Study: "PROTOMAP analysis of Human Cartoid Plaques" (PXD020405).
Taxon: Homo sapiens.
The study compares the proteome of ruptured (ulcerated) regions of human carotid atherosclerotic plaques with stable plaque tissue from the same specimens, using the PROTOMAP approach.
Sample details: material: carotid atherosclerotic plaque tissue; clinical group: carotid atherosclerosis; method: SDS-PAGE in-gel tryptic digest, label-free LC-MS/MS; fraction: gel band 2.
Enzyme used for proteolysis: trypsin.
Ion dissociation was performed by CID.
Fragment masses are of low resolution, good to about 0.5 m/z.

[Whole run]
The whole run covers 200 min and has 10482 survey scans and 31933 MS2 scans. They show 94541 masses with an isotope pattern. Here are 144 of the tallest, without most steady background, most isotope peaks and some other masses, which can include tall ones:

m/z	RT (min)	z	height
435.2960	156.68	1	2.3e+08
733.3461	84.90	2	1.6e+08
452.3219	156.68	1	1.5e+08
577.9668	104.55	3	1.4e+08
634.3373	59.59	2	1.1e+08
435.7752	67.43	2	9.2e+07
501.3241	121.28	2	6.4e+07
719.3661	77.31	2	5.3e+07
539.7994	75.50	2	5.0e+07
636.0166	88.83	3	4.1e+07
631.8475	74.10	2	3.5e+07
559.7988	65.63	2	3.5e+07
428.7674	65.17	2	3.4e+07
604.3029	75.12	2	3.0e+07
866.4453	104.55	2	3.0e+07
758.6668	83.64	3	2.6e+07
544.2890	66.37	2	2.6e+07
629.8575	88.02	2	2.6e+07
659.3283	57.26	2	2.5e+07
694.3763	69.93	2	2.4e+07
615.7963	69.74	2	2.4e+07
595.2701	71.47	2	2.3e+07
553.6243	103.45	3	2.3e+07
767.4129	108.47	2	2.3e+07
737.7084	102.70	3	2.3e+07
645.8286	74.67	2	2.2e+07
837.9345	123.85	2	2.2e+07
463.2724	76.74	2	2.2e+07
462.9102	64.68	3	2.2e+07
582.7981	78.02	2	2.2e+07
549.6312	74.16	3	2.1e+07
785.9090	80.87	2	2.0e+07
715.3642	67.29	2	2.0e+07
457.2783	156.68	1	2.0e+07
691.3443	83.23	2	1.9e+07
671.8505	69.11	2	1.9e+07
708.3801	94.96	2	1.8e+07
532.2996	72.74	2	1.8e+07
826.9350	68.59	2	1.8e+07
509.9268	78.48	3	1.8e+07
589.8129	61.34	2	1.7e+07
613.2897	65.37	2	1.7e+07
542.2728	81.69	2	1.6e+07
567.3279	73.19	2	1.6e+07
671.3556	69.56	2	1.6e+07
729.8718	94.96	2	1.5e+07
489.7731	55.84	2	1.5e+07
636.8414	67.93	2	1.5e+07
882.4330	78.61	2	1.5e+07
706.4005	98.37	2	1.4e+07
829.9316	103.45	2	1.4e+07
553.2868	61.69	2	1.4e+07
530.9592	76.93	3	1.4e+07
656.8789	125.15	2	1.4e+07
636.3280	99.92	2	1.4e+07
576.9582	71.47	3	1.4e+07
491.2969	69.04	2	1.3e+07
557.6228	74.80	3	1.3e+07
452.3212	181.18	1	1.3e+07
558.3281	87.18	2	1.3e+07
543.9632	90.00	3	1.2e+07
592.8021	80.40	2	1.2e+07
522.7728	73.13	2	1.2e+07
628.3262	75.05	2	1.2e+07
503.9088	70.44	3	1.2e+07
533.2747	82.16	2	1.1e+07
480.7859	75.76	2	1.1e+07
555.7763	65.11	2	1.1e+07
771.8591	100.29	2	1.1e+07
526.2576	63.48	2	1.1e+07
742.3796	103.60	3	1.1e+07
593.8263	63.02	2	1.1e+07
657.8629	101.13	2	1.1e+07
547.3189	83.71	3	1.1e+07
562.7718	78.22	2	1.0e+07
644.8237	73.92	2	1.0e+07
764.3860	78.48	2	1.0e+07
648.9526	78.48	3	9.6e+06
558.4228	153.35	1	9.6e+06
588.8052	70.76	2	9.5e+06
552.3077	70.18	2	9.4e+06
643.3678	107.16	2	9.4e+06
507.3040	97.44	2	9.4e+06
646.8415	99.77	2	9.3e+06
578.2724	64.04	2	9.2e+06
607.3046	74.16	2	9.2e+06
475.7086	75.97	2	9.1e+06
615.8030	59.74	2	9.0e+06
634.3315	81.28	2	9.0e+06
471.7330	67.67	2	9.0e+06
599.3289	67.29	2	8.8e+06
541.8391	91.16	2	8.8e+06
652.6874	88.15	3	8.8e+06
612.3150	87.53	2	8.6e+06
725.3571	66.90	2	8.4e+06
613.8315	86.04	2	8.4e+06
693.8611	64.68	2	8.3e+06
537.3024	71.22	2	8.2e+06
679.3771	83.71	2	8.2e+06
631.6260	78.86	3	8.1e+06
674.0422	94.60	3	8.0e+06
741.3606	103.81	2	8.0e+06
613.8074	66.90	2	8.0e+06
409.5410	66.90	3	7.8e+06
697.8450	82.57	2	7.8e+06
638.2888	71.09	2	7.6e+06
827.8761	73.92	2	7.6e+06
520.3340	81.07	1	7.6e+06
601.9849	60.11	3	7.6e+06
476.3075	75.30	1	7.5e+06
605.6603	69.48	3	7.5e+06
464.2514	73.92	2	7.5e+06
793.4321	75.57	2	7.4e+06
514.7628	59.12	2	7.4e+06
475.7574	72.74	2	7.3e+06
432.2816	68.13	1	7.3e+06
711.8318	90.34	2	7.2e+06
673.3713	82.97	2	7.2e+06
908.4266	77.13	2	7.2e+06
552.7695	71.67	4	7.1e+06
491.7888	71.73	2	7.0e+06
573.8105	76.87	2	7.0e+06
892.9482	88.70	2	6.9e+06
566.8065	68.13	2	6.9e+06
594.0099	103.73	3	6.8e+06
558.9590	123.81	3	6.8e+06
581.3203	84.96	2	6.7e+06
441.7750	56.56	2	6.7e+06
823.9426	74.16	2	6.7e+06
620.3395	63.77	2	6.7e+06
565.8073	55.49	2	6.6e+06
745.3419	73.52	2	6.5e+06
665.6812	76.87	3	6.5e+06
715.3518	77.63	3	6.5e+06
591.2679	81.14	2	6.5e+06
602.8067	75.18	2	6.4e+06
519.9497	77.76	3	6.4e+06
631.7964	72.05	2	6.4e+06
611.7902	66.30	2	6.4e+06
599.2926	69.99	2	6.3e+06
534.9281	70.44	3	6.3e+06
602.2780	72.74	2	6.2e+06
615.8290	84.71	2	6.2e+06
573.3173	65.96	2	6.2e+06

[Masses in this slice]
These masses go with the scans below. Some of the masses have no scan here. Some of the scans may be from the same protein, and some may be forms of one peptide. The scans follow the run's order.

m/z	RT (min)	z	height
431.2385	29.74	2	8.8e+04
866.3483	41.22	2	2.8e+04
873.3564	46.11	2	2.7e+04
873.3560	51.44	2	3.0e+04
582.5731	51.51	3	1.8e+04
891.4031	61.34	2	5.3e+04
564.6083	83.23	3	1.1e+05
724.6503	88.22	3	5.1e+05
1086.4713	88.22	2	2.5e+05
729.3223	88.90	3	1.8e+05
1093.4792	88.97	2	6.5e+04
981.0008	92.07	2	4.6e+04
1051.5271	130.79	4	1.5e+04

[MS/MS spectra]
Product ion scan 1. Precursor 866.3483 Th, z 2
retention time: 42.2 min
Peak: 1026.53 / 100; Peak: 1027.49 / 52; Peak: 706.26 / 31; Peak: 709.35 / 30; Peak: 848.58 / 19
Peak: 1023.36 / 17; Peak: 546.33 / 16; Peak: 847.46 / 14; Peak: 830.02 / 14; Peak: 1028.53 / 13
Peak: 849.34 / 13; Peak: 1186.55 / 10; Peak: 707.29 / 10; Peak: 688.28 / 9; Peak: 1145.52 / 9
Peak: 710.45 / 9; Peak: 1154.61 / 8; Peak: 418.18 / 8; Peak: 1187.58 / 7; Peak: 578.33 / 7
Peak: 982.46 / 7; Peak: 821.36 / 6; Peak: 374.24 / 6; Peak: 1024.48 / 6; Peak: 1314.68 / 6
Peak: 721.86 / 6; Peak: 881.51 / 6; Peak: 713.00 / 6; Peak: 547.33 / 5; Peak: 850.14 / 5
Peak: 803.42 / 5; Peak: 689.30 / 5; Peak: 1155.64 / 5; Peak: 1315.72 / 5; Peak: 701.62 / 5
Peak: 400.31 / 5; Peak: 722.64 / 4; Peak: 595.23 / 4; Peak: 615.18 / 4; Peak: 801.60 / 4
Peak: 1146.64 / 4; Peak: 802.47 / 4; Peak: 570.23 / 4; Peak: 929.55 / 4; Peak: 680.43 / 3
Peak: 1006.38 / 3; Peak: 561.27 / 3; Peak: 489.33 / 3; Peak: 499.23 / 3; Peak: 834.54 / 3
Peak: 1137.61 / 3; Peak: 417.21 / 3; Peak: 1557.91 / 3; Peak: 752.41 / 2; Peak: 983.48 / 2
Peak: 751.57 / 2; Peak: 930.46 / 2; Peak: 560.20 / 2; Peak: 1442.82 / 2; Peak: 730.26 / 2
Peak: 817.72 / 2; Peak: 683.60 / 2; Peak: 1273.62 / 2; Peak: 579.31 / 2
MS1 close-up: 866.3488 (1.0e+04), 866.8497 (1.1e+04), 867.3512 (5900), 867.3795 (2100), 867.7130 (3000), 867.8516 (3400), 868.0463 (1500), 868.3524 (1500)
Peak labels: 374.24 is y3, 489.33 is y4, 546.33 is y5, 709.35 is y6, 929.55 is y8, 1026.53 is y9, 1154.61 is y10, 1314.68 is y11, 1442.82 is y12, 721.86 is y12^2, 418.18 is b3, 578.33 is b4, 706.26 is b5, 803.42 is b6, 1023.36 is b8, 1186.55 is b9, 1137.61 is y10-NH3, 400.31 is b3-H2O, 560.20 is b4-H2O, 561.27 is b4-NH3, 688.28 is b5-H2O, 1006.38 is b8-NH3, 547.33 is y5+i, 579.31 is b4+i, 707.29 is b5+i, 710.45 is y6+i, 930.46 is y8+i, 1024.48 is b8+i, 1027.49 is y9+i, 1155.64 is y10+i, 1187.58 is b9+i, 1315.72 is y11+i
First choice: C(cam)EQC(cam)QPGYYGDAQR [99%]
Source protein: Basement membrane-specific heparan sulfate proteoglycan core protein (HSPG2, P98160)

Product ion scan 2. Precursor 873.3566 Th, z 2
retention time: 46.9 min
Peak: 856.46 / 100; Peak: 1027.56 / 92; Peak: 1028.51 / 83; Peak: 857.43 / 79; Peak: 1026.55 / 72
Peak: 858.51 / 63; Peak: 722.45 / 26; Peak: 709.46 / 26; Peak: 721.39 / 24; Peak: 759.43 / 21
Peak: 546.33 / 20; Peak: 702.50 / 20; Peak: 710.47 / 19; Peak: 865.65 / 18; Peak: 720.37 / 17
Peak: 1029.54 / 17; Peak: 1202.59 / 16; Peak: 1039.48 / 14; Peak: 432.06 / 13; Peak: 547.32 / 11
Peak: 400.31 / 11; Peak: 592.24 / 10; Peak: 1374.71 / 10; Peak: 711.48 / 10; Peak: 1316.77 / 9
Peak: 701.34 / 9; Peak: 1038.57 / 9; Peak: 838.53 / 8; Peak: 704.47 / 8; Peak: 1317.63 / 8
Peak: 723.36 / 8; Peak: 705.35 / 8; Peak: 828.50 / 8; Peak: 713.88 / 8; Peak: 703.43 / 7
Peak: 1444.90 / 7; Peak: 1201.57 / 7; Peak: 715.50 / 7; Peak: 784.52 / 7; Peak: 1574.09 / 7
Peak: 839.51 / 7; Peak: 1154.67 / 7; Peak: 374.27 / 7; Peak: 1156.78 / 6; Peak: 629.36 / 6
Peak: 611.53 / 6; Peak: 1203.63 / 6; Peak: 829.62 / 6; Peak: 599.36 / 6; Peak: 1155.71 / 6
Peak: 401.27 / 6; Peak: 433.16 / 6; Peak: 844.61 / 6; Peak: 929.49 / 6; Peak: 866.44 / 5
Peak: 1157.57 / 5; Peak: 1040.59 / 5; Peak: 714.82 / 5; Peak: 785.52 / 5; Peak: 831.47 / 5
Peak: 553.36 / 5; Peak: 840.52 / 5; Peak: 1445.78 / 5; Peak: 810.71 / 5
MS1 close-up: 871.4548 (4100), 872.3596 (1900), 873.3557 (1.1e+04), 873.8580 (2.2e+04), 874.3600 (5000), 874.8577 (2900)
Compared with scan 1, the neutral mass is about 14.02 Da heavier. Recurring here: scan 1's y3, y5, y6, y8, y9 and y10. Shifted by that mass: that scan's b3 to 432.06, b4 to 592.24, b5 to 720.37.
Peak labels: 374.27 is y3, 546.33 is y5, 709.46 is y6, 929.49 is y8, 1026.55 is y9, 1154.67 is y10, 432.06 is b3, 592.24 is b4, 720.37 is b5, 856.46 is b7-H2O, 1155.71 is y10+i
First choice: C(cam)E(me)QC(cam)QPGYYGDAQR [90%]
Source protein: Basement membrane-specific heparan sulfate proteoglycan core protein (HSPG2, P98160)

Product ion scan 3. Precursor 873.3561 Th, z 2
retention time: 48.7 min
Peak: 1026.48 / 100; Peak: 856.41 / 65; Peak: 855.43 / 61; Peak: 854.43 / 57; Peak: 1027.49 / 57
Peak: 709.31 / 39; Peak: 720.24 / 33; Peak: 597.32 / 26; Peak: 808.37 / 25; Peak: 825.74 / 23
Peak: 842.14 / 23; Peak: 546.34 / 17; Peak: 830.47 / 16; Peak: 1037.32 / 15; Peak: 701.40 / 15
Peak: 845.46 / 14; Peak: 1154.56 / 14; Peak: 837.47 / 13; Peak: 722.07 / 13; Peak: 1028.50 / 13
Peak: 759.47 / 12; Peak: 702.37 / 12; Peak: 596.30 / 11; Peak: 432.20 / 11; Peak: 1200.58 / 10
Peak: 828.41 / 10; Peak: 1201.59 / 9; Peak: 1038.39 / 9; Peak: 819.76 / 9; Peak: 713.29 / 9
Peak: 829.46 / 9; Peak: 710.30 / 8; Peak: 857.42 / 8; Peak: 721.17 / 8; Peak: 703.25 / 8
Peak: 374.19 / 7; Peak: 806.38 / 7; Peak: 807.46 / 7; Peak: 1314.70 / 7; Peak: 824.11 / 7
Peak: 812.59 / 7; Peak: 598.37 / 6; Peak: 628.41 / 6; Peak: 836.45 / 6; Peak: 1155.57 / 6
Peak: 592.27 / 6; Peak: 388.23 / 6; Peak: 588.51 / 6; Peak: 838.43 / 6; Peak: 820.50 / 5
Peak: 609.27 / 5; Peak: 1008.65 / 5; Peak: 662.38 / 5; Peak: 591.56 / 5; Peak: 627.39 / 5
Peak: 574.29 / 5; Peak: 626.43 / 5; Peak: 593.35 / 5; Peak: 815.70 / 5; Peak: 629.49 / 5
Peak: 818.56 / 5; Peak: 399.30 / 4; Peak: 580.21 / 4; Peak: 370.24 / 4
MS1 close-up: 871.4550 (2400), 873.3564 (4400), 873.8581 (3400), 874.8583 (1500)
Against scan 1, this peptide measures about 14.02 Da heavier. Shared peaks include that scan's y3, y5, y6, y9, y10, y11 and y12^2. Shifted by that mass: that scan's b3 to 432.20, b4 to 592.27, b5 to 720.24, b8 to 1037.32, b9 to 1200.58.
Peak labels: 374.19 is y3, 546.34 is y5, 709.31 is y6, 1026.48 is y9, 1154.56 is y10, 1314.70 is y11, 722.07 is y12^2, 432.20 is b3, 592.27 is b4, 720.24 is b5, 1037.32 is b8, 1200.58 is b9, 854.43 is y7-H2O, 855.43 is y7-NH3, 574.29 is b4-H2O, 856.41 is b7-H2O, 710.30 is y6+i, 721.17 is b5+i, 1027.49 is y9+i, 1038.39 is b8+i, 1155.57 is y10+i, 1201.59 is b9+i
First choice: C(pam)EQC(cam)QPGYYGDAQR [70%]
Source protein: Basement membrane-specific heparan sulfate proteoglycan core protein (HSPG2, P98160), if the peptide is right

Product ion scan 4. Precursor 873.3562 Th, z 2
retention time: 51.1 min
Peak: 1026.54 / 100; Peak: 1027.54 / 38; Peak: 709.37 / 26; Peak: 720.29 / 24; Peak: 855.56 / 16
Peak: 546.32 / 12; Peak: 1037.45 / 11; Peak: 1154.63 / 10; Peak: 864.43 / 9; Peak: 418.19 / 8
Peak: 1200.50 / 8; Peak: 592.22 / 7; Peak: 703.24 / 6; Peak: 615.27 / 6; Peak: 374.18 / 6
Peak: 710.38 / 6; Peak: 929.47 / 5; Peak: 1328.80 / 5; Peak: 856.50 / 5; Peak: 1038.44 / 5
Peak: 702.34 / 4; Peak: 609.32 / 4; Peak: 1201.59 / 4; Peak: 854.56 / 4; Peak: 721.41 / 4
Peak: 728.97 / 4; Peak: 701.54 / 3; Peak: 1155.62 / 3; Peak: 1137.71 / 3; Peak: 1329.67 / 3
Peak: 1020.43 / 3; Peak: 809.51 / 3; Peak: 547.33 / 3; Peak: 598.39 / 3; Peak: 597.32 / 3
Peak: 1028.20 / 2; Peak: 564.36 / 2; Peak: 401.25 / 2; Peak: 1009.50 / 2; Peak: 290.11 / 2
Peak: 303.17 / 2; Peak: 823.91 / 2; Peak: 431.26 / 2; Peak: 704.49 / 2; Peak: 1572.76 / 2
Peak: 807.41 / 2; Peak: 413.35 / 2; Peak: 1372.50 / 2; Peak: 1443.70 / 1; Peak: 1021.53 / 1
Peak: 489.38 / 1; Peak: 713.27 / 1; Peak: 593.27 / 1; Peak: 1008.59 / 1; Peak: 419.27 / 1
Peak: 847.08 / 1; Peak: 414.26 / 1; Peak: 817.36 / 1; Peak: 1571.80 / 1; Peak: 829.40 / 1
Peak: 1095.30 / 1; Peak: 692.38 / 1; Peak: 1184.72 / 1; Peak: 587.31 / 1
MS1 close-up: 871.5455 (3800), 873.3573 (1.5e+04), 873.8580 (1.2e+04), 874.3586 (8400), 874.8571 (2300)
Relative to scan 1, this peptide measures about 14.02 Da heavier. Shared peaks include scan 1's b3, y3, y5, y6, y8, y9 and y10. Moved by the same mass: scan 1's b4 to 592.22, b5 to 720.29, b6 to 817.36, b8 to 1037.45, b9 to 1200.50.
Peak labels: 374.18 is y3, 546.32 is y5, 709.37 is y6, 929.47 is y8, 1026.54 is y9, 1154.63 is y10, 728.97 is y12^2, 290.11 is b2, 418.19 is b3, 592.22 is b4, 720.29 is b5, 817.36 is b6, 1037.45 is b8, 1200.50 is b9, 1372.50 is b11, 854.56 is y7-H2O, 855.56 is y7-NH3, 401.25 is b3-NH3, 702.34 is b5-H2O, 703.24 is b5-NH3, 1020.43 is b8-NH3, 564.36 is a4, 864.43 is p-H2O^2, 419.27 is b3+i, 547.33 is y5+i, 593.27 is b4+i, 710.38 is y6+i, 721.41 is b5+i, 1021.53 is b8-NH3+i, 1027.54 is y9+i, 1038.44 is b8+i, 1155.62 is y10+i, 1201.59 is b9+i
First choice: C(cam)EQC(pam)QPGYYGDAQR [90%]
Source protein: Basement membrane-specific heparan sulfate proteoglycan core protein (HSPG2, P98160)

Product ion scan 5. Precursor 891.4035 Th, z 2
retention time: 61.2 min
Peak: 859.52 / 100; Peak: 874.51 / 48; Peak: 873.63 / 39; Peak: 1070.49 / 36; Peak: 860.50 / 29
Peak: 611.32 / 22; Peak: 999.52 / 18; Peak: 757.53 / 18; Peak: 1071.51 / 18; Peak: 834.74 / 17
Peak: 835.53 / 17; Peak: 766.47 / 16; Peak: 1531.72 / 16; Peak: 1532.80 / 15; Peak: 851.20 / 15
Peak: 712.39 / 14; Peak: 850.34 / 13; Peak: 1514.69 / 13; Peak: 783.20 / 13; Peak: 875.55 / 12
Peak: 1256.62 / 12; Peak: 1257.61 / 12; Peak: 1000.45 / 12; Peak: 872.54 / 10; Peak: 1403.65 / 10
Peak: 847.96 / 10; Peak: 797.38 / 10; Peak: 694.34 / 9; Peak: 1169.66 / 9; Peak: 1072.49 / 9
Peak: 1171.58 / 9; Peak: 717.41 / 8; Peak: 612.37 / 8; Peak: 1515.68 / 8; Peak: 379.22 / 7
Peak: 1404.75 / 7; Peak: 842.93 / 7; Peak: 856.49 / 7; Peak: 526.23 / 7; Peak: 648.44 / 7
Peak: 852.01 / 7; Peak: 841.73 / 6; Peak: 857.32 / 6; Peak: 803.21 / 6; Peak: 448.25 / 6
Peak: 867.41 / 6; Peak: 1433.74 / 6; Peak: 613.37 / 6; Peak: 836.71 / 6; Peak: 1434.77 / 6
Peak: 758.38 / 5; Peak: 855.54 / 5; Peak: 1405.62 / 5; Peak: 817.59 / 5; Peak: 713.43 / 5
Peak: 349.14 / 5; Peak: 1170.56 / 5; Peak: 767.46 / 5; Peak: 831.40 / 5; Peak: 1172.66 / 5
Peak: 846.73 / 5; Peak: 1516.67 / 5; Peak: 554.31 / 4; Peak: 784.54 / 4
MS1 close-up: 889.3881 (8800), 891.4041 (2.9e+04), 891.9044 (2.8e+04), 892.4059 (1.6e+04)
Peak labels: 349.14 is y2, 448.25 is y3, 611.32 is y4, 797.38 is y6, 999.52 is y8, 1070.49 is y9, 1169.66 is y10, 1256.62 is y11, 1403.65 is y12, 1531.72 is y13, 379.22 is b3, 526.23 is b4, 712.39 is b6, 1171.58 is b11, 1433.74 is b13, 717.41 is b13^2, 867.41 is y7-NH3, 1514.69 is y13-NH3, 757.53 is y13-H2O^2, 694.34 is b6-H2O, 766.47 is y13^2 or b7-NH3, 612.37 is y4+i, 713.43 is b6+i, 1000.45 is y8+i, 1071.51 is y9+i, 1170.56 is y10+i, 1172.66 is b11+i, 1257.61 is y11+i, 1404.75 is y12+i, 1434.77 is b13+i, 1515.68 is y13-NH3+i, 1532.80 is y13+i
First choice: LHQM(ox)SVADSGEYVC(pam)R [75%]
Source protein: Basement membrane-specific heparan sulfate proteoglycan core protein (HSPG2, P98160), if the peptide is right

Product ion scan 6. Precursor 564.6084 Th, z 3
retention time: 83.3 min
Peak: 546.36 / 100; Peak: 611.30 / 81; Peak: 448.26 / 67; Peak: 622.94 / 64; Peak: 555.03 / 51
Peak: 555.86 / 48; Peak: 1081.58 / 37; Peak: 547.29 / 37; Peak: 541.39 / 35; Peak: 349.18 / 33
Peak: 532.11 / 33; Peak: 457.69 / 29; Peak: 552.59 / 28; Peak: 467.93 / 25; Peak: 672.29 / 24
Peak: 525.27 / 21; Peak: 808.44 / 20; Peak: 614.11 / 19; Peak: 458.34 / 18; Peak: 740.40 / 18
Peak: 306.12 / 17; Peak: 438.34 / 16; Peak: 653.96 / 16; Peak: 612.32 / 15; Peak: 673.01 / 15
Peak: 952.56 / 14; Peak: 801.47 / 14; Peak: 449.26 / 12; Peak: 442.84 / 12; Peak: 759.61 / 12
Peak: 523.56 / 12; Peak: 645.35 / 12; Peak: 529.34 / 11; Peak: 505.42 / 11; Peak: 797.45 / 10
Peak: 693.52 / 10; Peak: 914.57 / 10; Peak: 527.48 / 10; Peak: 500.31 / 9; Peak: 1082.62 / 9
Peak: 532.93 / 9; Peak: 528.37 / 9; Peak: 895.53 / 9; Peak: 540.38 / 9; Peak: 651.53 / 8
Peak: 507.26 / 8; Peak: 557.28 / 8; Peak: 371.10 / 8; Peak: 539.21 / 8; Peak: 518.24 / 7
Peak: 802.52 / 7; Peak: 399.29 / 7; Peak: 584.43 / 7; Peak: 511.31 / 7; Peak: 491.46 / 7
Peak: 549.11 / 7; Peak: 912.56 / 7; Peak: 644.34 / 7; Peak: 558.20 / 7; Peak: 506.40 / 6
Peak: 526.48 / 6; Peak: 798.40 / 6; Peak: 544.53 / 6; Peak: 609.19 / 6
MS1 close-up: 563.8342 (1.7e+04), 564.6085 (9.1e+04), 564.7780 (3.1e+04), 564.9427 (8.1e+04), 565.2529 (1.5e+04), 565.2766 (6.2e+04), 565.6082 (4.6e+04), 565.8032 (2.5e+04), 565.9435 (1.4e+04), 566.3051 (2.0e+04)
Peak labels: 349.18 is y2, 448.26 is y3, 611.30 is y4, 740.40 is y5, 797.45 is y6, 399.29 is y6^2, 442.84 is y7^2, 500.31 is y8^2, 584.43 is y10^2, 438.34 is b4, 525.27 is b5, 693.52 is b7, 808.44 is b8, 895.53 is b9, 952.56 is b10, 1081.58 is b11, 541.39 is b11^2, 622.94 is b12^2, 672.29 is b13^2, 759.61 is b14^2, 507.26 is b5-H2O, 467.93 is b10-H2O^2, 449.26 is y3+i, 612.32 is y4+i, 798.40 is y6+i, 1082.62 is b11+i
First choice: LPQVSPADSGEYVC(pam)R [75%]
Source protein: Basement membrane-specific heparan sulfate proteoglycan core protein (HSPG2, P98160), if the peptide is right

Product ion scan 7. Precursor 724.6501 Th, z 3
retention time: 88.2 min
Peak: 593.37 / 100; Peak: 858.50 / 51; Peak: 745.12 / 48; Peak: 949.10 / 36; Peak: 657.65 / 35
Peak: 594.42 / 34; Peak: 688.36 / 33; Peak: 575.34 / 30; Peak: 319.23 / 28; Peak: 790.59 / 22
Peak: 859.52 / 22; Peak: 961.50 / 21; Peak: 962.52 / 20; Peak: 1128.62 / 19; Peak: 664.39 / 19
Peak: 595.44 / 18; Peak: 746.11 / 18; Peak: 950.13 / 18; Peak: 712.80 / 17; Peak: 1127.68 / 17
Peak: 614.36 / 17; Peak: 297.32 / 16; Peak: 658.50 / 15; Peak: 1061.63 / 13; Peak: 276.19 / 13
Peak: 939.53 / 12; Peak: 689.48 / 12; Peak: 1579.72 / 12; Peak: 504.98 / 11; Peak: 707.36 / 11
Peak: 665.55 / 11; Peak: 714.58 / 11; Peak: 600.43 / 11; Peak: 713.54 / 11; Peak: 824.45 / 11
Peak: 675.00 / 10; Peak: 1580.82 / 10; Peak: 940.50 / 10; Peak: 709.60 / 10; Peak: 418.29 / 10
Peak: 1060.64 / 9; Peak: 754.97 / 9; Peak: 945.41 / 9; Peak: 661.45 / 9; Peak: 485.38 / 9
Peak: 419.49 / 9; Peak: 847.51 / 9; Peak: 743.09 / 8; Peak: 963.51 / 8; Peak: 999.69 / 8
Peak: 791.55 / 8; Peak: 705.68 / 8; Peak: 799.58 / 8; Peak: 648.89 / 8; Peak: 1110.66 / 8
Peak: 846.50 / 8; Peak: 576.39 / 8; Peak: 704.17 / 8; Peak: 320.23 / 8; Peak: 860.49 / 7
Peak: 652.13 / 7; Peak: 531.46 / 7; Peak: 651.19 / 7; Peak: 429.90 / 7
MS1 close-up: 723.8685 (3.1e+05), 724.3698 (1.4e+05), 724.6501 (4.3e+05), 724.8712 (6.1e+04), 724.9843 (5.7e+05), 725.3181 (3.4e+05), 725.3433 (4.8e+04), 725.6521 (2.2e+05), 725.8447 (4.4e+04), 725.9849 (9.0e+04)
Peak labels: 276.19 is y2, 593.37 is y5, 297.32 is y5^2, 664.39 is y6, 824.45 is y7, 939.53 is y8, 614.36 is y10^2, 657.65 is y11^2, 714.58 is y12^2, 743.09 is y13^2, 799.58 is y14^2, 575.34 is b5, 688.36 is b6, 858.50 is b8, 429.90 is b8^2, 945.41 is b9, 675.00 is b12^2, 754.97 is b13^2, 1579.72 is b14, 949.10 is b17^2, 999.69 is b18^2, 648.89 is y11-H2O^2, 790.59 is b14^2 or y14-H2O^2, 594.42 is y5+i, 689.48 is b6+i, 859.52 is b8+i, 1580.82 is b14+i
First choice: C(cam)PPGYIGLSC(cam)QDC(cam)APGYTR [99%]
Source protein: Basement membrane-specific heparan sulfate proteoglycan core protein (HSPG2, P98160)

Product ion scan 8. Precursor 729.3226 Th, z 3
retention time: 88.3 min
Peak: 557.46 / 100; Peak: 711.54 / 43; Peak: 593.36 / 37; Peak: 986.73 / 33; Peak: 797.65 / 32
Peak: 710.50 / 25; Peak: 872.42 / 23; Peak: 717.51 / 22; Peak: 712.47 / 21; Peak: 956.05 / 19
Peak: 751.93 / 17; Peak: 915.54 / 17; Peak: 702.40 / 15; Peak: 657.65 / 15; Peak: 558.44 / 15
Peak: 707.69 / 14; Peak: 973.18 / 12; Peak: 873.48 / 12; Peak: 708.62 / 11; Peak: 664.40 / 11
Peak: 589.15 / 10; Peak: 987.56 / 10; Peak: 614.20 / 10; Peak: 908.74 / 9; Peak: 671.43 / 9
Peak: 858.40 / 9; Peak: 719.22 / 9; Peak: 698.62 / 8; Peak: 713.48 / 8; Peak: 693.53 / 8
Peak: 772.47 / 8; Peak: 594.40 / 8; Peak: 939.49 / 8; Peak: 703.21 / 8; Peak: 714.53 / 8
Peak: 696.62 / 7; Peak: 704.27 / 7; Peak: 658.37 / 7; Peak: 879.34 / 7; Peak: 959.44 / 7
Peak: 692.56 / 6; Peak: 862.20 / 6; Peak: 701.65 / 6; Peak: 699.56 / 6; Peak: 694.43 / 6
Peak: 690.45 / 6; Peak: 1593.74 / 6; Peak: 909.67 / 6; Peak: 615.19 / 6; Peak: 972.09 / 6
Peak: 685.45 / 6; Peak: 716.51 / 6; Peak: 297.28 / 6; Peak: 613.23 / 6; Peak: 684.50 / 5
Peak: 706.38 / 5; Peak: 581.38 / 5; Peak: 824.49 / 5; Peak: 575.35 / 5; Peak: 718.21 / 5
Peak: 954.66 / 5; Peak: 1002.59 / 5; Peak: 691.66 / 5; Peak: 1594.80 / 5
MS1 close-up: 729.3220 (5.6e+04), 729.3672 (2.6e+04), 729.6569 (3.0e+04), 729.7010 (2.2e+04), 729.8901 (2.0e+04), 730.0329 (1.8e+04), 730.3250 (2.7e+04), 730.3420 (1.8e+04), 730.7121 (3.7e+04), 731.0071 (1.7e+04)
Compared with scan 7, the neutral mass is about 14.02 Da heavier. Recurring here: that scan's y5, y5^2, y6, y7, y8, y10^2 and y11^2. Moved by the same mass, divided by the ion's charge: that scan's b5 to 589.15, b6 to 702.40, b9 to 959.44, b14 to 1593.74, b17^2 to 956.05.
Peak labels: 593.36 is y5, 297.28 is y5^2, 664.40 is y6, 824.49 is y7, 939.49 is y8, 614.20 is y10^2, 657.65 is y11^2, 589.15 is b5, 702.40 is b6, 959.44 is b9, 1593.74 is b14, 797.65 is b14^2, 956.05 is b17^2, 575.35 is y5-H2O, 594.40 is y5+i, 703.21 is b6+i, 1594.80 is b14+i
First choice: C(pam)PPGYIGLSC(cam)QDC(cam)APGYTR [70%]
Source protein: Basement membrane-specific heparan sulfate proteoglycan core protein (HSPG2, P98160), if the peptide is right

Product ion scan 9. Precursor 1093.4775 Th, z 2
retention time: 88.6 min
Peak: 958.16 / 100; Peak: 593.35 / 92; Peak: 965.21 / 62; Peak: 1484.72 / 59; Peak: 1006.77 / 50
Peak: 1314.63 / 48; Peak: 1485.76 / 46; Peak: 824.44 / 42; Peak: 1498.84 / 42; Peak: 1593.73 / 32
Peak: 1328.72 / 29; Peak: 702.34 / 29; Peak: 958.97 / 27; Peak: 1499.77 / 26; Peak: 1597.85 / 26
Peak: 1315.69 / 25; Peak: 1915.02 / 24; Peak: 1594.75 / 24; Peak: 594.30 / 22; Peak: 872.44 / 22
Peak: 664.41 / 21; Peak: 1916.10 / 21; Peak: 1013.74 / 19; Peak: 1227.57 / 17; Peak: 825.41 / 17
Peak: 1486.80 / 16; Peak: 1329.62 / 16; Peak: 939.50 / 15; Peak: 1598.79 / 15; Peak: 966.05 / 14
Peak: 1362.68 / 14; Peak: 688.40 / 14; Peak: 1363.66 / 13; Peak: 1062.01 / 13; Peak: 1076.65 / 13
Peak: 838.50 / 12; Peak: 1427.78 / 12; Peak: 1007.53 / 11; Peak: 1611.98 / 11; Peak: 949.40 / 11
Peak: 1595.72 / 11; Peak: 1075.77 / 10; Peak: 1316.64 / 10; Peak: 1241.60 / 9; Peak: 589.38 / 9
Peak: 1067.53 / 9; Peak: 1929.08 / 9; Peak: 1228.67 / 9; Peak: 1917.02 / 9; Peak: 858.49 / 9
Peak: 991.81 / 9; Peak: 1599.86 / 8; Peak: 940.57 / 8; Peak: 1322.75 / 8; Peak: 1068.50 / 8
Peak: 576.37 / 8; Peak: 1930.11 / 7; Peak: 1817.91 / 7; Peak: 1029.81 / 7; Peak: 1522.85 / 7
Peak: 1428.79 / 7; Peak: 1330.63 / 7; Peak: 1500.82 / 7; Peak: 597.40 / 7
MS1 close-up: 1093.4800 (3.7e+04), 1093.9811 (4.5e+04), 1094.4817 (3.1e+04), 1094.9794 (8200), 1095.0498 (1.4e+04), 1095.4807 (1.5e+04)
Compared with scan 7, this peptide measures about 14.01 Da heavier. Shared peaks include that scan's y5, y6, y7 and y8. Shifted by that mass: that scan's b5 to 589.38, b6 to 702.34, b8 to 872.44, b14 to 1593.73.
Peak labels: 593.35 is y5, 664.41 is y6, 824.44 is y7, 939.50 is y8, 1067.53 is y9, 1227.57 is y10, 1314.63 is y11, 1427.78 is y12, 1484.72 is y13, 1597.85 is y14, 1817.91 is y16, 1915.02 is y17, 958.16 is y17^2, 1006.77 is y18^2, 589.38 is b5, 702.34 is b6, 872.44 is b8, 1362.68 is b12, 1522.85 is b13, 1593.73 is b14, 576.37 is y5-NH3, 594.30 is y5+i, 825.41 is y7+i, 940.57 is y8+i, 1068.50 is y9+i, 1228.67 is y10+i, 1315.69 is y11+i, 1363.66 is b12+i, 1428.79 is y12+i, 1485.76 is y13+i, 1594.75 is b14+i, 1598.79 is y14+i, 1916.10 is y17+i
First choice: C(pam)PPGYIGLSC(cam)QDC(cam)APGYTR [90%]
Source protein: Basement membrane-specific heparan sulfate proteoglycan core protein (HSPG2, P98160)

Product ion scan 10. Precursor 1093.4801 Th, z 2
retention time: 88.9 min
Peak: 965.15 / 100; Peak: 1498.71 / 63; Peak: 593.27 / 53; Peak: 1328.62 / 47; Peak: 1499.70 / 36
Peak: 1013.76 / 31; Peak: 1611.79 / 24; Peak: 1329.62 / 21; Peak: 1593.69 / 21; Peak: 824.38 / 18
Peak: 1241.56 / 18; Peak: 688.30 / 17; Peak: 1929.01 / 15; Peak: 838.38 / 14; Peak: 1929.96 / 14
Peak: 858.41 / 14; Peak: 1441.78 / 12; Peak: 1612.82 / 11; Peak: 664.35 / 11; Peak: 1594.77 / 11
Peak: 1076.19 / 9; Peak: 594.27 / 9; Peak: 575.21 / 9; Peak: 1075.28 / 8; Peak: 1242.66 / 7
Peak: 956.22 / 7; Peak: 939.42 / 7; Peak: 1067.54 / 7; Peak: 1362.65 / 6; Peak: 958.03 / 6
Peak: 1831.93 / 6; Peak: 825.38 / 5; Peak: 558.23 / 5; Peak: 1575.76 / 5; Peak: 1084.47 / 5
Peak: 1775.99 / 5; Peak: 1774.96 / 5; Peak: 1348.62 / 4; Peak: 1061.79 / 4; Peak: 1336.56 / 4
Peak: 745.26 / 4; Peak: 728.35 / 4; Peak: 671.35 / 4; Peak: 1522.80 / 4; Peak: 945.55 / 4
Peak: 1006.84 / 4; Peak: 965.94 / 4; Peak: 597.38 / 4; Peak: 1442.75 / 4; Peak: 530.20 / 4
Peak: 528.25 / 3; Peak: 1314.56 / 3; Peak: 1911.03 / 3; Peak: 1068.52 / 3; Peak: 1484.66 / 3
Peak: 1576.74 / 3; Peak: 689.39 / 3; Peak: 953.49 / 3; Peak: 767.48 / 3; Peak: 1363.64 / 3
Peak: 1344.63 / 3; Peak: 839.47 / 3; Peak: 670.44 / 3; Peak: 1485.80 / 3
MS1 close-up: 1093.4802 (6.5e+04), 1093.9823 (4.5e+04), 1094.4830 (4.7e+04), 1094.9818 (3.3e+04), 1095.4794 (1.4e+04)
Same precursor as scan 9 and at about the same time. A modification may sit on another residue here, which would move the fragments between the two sites. Shared peaks include that scan's b12, b13, b14, y5, y6, y7, y8 and y9.
Peak labels: 593.27 is y5, 664.35 is y6, 824.38 is y7, 939.42 is y8, 1067.54 is y9, 1241.56 is y10, 1328.62 is y11, 1441.78 is y12, 1498.71 is y13, 1611.79 is y14, 1774.96 is y15, 1831.93 is y16, 1929.01 is y17, 965.15 is y17^2, 1013.76 is y18^2, 575.21 is b5, 688.30 is b6, 745.26 is b7, 858.41 is b8, 945.55 is b9, 1362.65 is b12, 1522.80 is b13, 1593.69 is b14, 558.23 is b5-NH3, 670.44 is b6-H2O, 671.35 is b6-NH3, 728.35 is b7-NH3, 1344.63 is b12-H2O, 1575.76 is b14-H2O, 1084.47 is p-H2O^2, 594.27 is y5+i, 689.39 is b6+i, 825.38 is y7+i, 1068.52 is y9+i, 1242.66 is y10+i, 1329.62 is y11+i, 1363.64 is b12+i, 1442.75 is y12+i, 1499.70 is y13+i, 1612.82 is y14+i, 1775.99 is y15+i, 1929.96 is y17+i
First choice: C(cam)PPGYIGLSC(pam)QDC(cam)APGYTR [90%]
Source protein: Basement membrane-specific heparan sulfate proteoglycan core protein (HSPG2, P98160)

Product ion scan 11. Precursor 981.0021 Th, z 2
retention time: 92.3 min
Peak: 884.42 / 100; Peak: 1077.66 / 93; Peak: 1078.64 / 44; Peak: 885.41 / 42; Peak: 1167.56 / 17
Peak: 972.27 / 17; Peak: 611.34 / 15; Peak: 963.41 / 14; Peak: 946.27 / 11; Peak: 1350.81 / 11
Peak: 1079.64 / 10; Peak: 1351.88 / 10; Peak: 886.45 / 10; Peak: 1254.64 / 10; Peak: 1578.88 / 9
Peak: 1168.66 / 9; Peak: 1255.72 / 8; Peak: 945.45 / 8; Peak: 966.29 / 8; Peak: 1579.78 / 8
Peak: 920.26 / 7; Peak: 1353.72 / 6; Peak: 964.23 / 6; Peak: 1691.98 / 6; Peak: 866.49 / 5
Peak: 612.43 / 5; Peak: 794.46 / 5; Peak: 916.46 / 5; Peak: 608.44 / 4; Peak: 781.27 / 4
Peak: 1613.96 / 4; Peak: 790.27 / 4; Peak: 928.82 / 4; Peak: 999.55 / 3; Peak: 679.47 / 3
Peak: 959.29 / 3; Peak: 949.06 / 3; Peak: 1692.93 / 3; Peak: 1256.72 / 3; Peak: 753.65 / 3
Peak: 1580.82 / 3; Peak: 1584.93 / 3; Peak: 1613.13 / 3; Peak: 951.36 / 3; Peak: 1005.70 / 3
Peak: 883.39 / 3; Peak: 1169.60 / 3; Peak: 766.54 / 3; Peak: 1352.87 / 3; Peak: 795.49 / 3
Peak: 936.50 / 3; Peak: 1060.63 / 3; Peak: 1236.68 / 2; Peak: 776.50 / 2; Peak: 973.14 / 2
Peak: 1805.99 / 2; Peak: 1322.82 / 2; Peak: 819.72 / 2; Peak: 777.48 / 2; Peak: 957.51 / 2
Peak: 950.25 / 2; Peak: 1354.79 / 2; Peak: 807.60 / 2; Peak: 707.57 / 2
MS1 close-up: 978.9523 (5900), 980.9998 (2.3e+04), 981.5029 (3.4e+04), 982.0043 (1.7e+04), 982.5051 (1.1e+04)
Peak labels: 611.34 is y4, 884.42 is y7, 999.55 is y8, 1167.56 is y10, 1254.64 is y11, 1353.72 is y12, 1578.88 is y14, 1691.98 is y15, 608.44 is b5, 707.57 is b6, 794.46 is b7, 1077.66 is b10, 1350.81 is b13, 866.49 is y7-H2O, 1236.68 is y11-H2O, 776.50 is b7-H2O, 1060.63 is b10-NH3, 679.47 is a6, 766.54 is a7, 1322.82 is a13, 1584.93 is a15, 972.27 is p-H2O^2, 612.43 is y4+i, 795.49 is b7+i, 885.41 is y7+i, 1078.64 is b10+i, 1168.66 is y10+i, 1255.72 is y11+i, 1351.88 is b13+i, 1354.79 is y12+i, 1579.78 is y14+i, 1692.93 is y15+i
First choice: LRLPQVSPADSGEYVC(pam)R [70%]
Source protein: Basement membrane-specific heparan sulfate proteoglycan core protein (HSPG2, P98160), if the peptide is right

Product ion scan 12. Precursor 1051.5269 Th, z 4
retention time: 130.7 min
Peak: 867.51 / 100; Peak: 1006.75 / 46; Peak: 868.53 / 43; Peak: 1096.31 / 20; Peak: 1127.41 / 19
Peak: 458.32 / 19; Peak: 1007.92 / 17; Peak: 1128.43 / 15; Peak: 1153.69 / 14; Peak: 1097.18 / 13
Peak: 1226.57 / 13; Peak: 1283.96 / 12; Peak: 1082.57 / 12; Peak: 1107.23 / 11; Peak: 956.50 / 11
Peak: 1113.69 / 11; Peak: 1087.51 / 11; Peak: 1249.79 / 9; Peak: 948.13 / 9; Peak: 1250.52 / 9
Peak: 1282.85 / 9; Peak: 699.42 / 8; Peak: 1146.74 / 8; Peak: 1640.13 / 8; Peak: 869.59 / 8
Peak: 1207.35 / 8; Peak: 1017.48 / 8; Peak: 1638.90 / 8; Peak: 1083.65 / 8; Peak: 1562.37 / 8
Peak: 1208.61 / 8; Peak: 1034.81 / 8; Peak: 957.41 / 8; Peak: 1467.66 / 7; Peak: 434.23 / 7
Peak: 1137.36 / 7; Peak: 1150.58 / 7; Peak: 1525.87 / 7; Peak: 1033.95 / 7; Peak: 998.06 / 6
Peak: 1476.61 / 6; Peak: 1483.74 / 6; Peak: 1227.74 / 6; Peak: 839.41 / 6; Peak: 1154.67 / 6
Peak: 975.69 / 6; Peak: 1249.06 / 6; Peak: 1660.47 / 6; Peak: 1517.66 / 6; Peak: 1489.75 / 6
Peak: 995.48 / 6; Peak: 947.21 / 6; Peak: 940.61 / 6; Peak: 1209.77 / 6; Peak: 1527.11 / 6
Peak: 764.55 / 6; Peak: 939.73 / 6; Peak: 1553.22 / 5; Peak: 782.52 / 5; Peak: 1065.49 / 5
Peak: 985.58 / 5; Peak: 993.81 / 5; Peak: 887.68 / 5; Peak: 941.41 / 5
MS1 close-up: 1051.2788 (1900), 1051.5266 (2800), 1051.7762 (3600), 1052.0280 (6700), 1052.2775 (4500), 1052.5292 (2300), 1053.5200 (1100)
Peak labels: 458.32 is y4, 699.42 is y6, 867.51 is y8, 434.23 is y8^2, 995.48 is y9, 1153.69 is y11, 1006.75 is y19^2, 1127.41 is y21^2, 1282.85 is y24^2, 1226.57 is b12, 1638.90 is b16, 1096.31 is b21^2, 1146.74 is b22^2, 839.41 is b8-H2O, 1208.61 is b12-H2O, 1082.57 is y10 or b10, 1087.51 is b21-H2O^2 or b21-NH3^2, 868.53 is y8+i, 1154.67 is y11+i, 1209.77 is b12-H2O+i, 1227.74 is b12+i
First choice: YTLSYTAGPQGSPLSDPDVQITGNNIM(ox)LVASQPALQGPER at M+1 [65%]; else YTLSYTAGPQGSPLSDPDVQITGN(deam)NIM(ox)LVASQPALQGPER [10%]; else YTLSYTAGPQGSPLSDPDVQITGNN(deam)IM(ox)LVASQPALQGPER [10%]
Source protein: Basement membrane-specific heparan sulfate proteoglycan core protein (HSPG2, P98160)

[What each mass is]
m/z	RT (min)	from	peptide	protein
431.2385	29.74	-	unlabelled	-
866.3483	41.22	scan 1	C(cam)EQC(cam)QPGYYGDAQR	HSPG2
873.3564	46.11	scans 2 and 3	C(cam)E(me)QC(cam)QPGYYGDAQR	HSPG2
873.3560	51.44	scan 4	C(cam)EQC(pam)QPGYYGDAQR	HSPG2
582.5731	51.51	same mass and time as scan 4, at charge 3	C(cam)EQC(pam)QPGYYGDAQR	HSPG2
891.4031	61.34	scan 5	LHQM(ox)SVADSGEYVC(pam)R (uncertain)	HSPG2, if the peptide is right
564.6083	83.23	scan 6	LPQVSPADSGEYVC(pam)R (uncertain)	HSPG2, if the peptide is right
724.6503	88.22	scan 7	C(cam)PPGYIGLSC(cam)QDC(cam)APGYTR	HSPG2
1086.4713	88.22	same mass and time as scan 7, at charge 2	C(cam)PPGYIGLSC(cam)QDC(cam)APGYTR	HSPG2
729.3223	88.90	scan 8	C(pam)PPGYIGLSC(cam)QDC(cam)APGYTR (uncertain)	HSPG2, if the peptide is right
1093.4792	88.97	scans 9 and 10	C(cam)PPGYIGLSC(pam)QDC(cam)APGYTR	HSPG2
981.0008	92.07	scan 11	LRLPQVSPADSGEYVC(pam)R (uncertain)	HSPG2, if the peptide is right
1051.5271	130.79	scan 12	YTLSYTAGPQGSPLSDPDVQITGNNIM(ox)LVASQPALQGPER at M+1 (modification uncertain)	HSPG2

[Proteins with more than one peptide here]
- Scans 1, 2, 4, 7, 9, 10 and 12: 3 peptides of Basement membrane-specific heparan sulfate proteoglycan core protein (HSPG2, P98160). These scans cover residues 1187-1200, 1417-1456 and 1532-1550 of its 4391 residues. Scans 3, 5, 6, 8 and 11 may belong here too.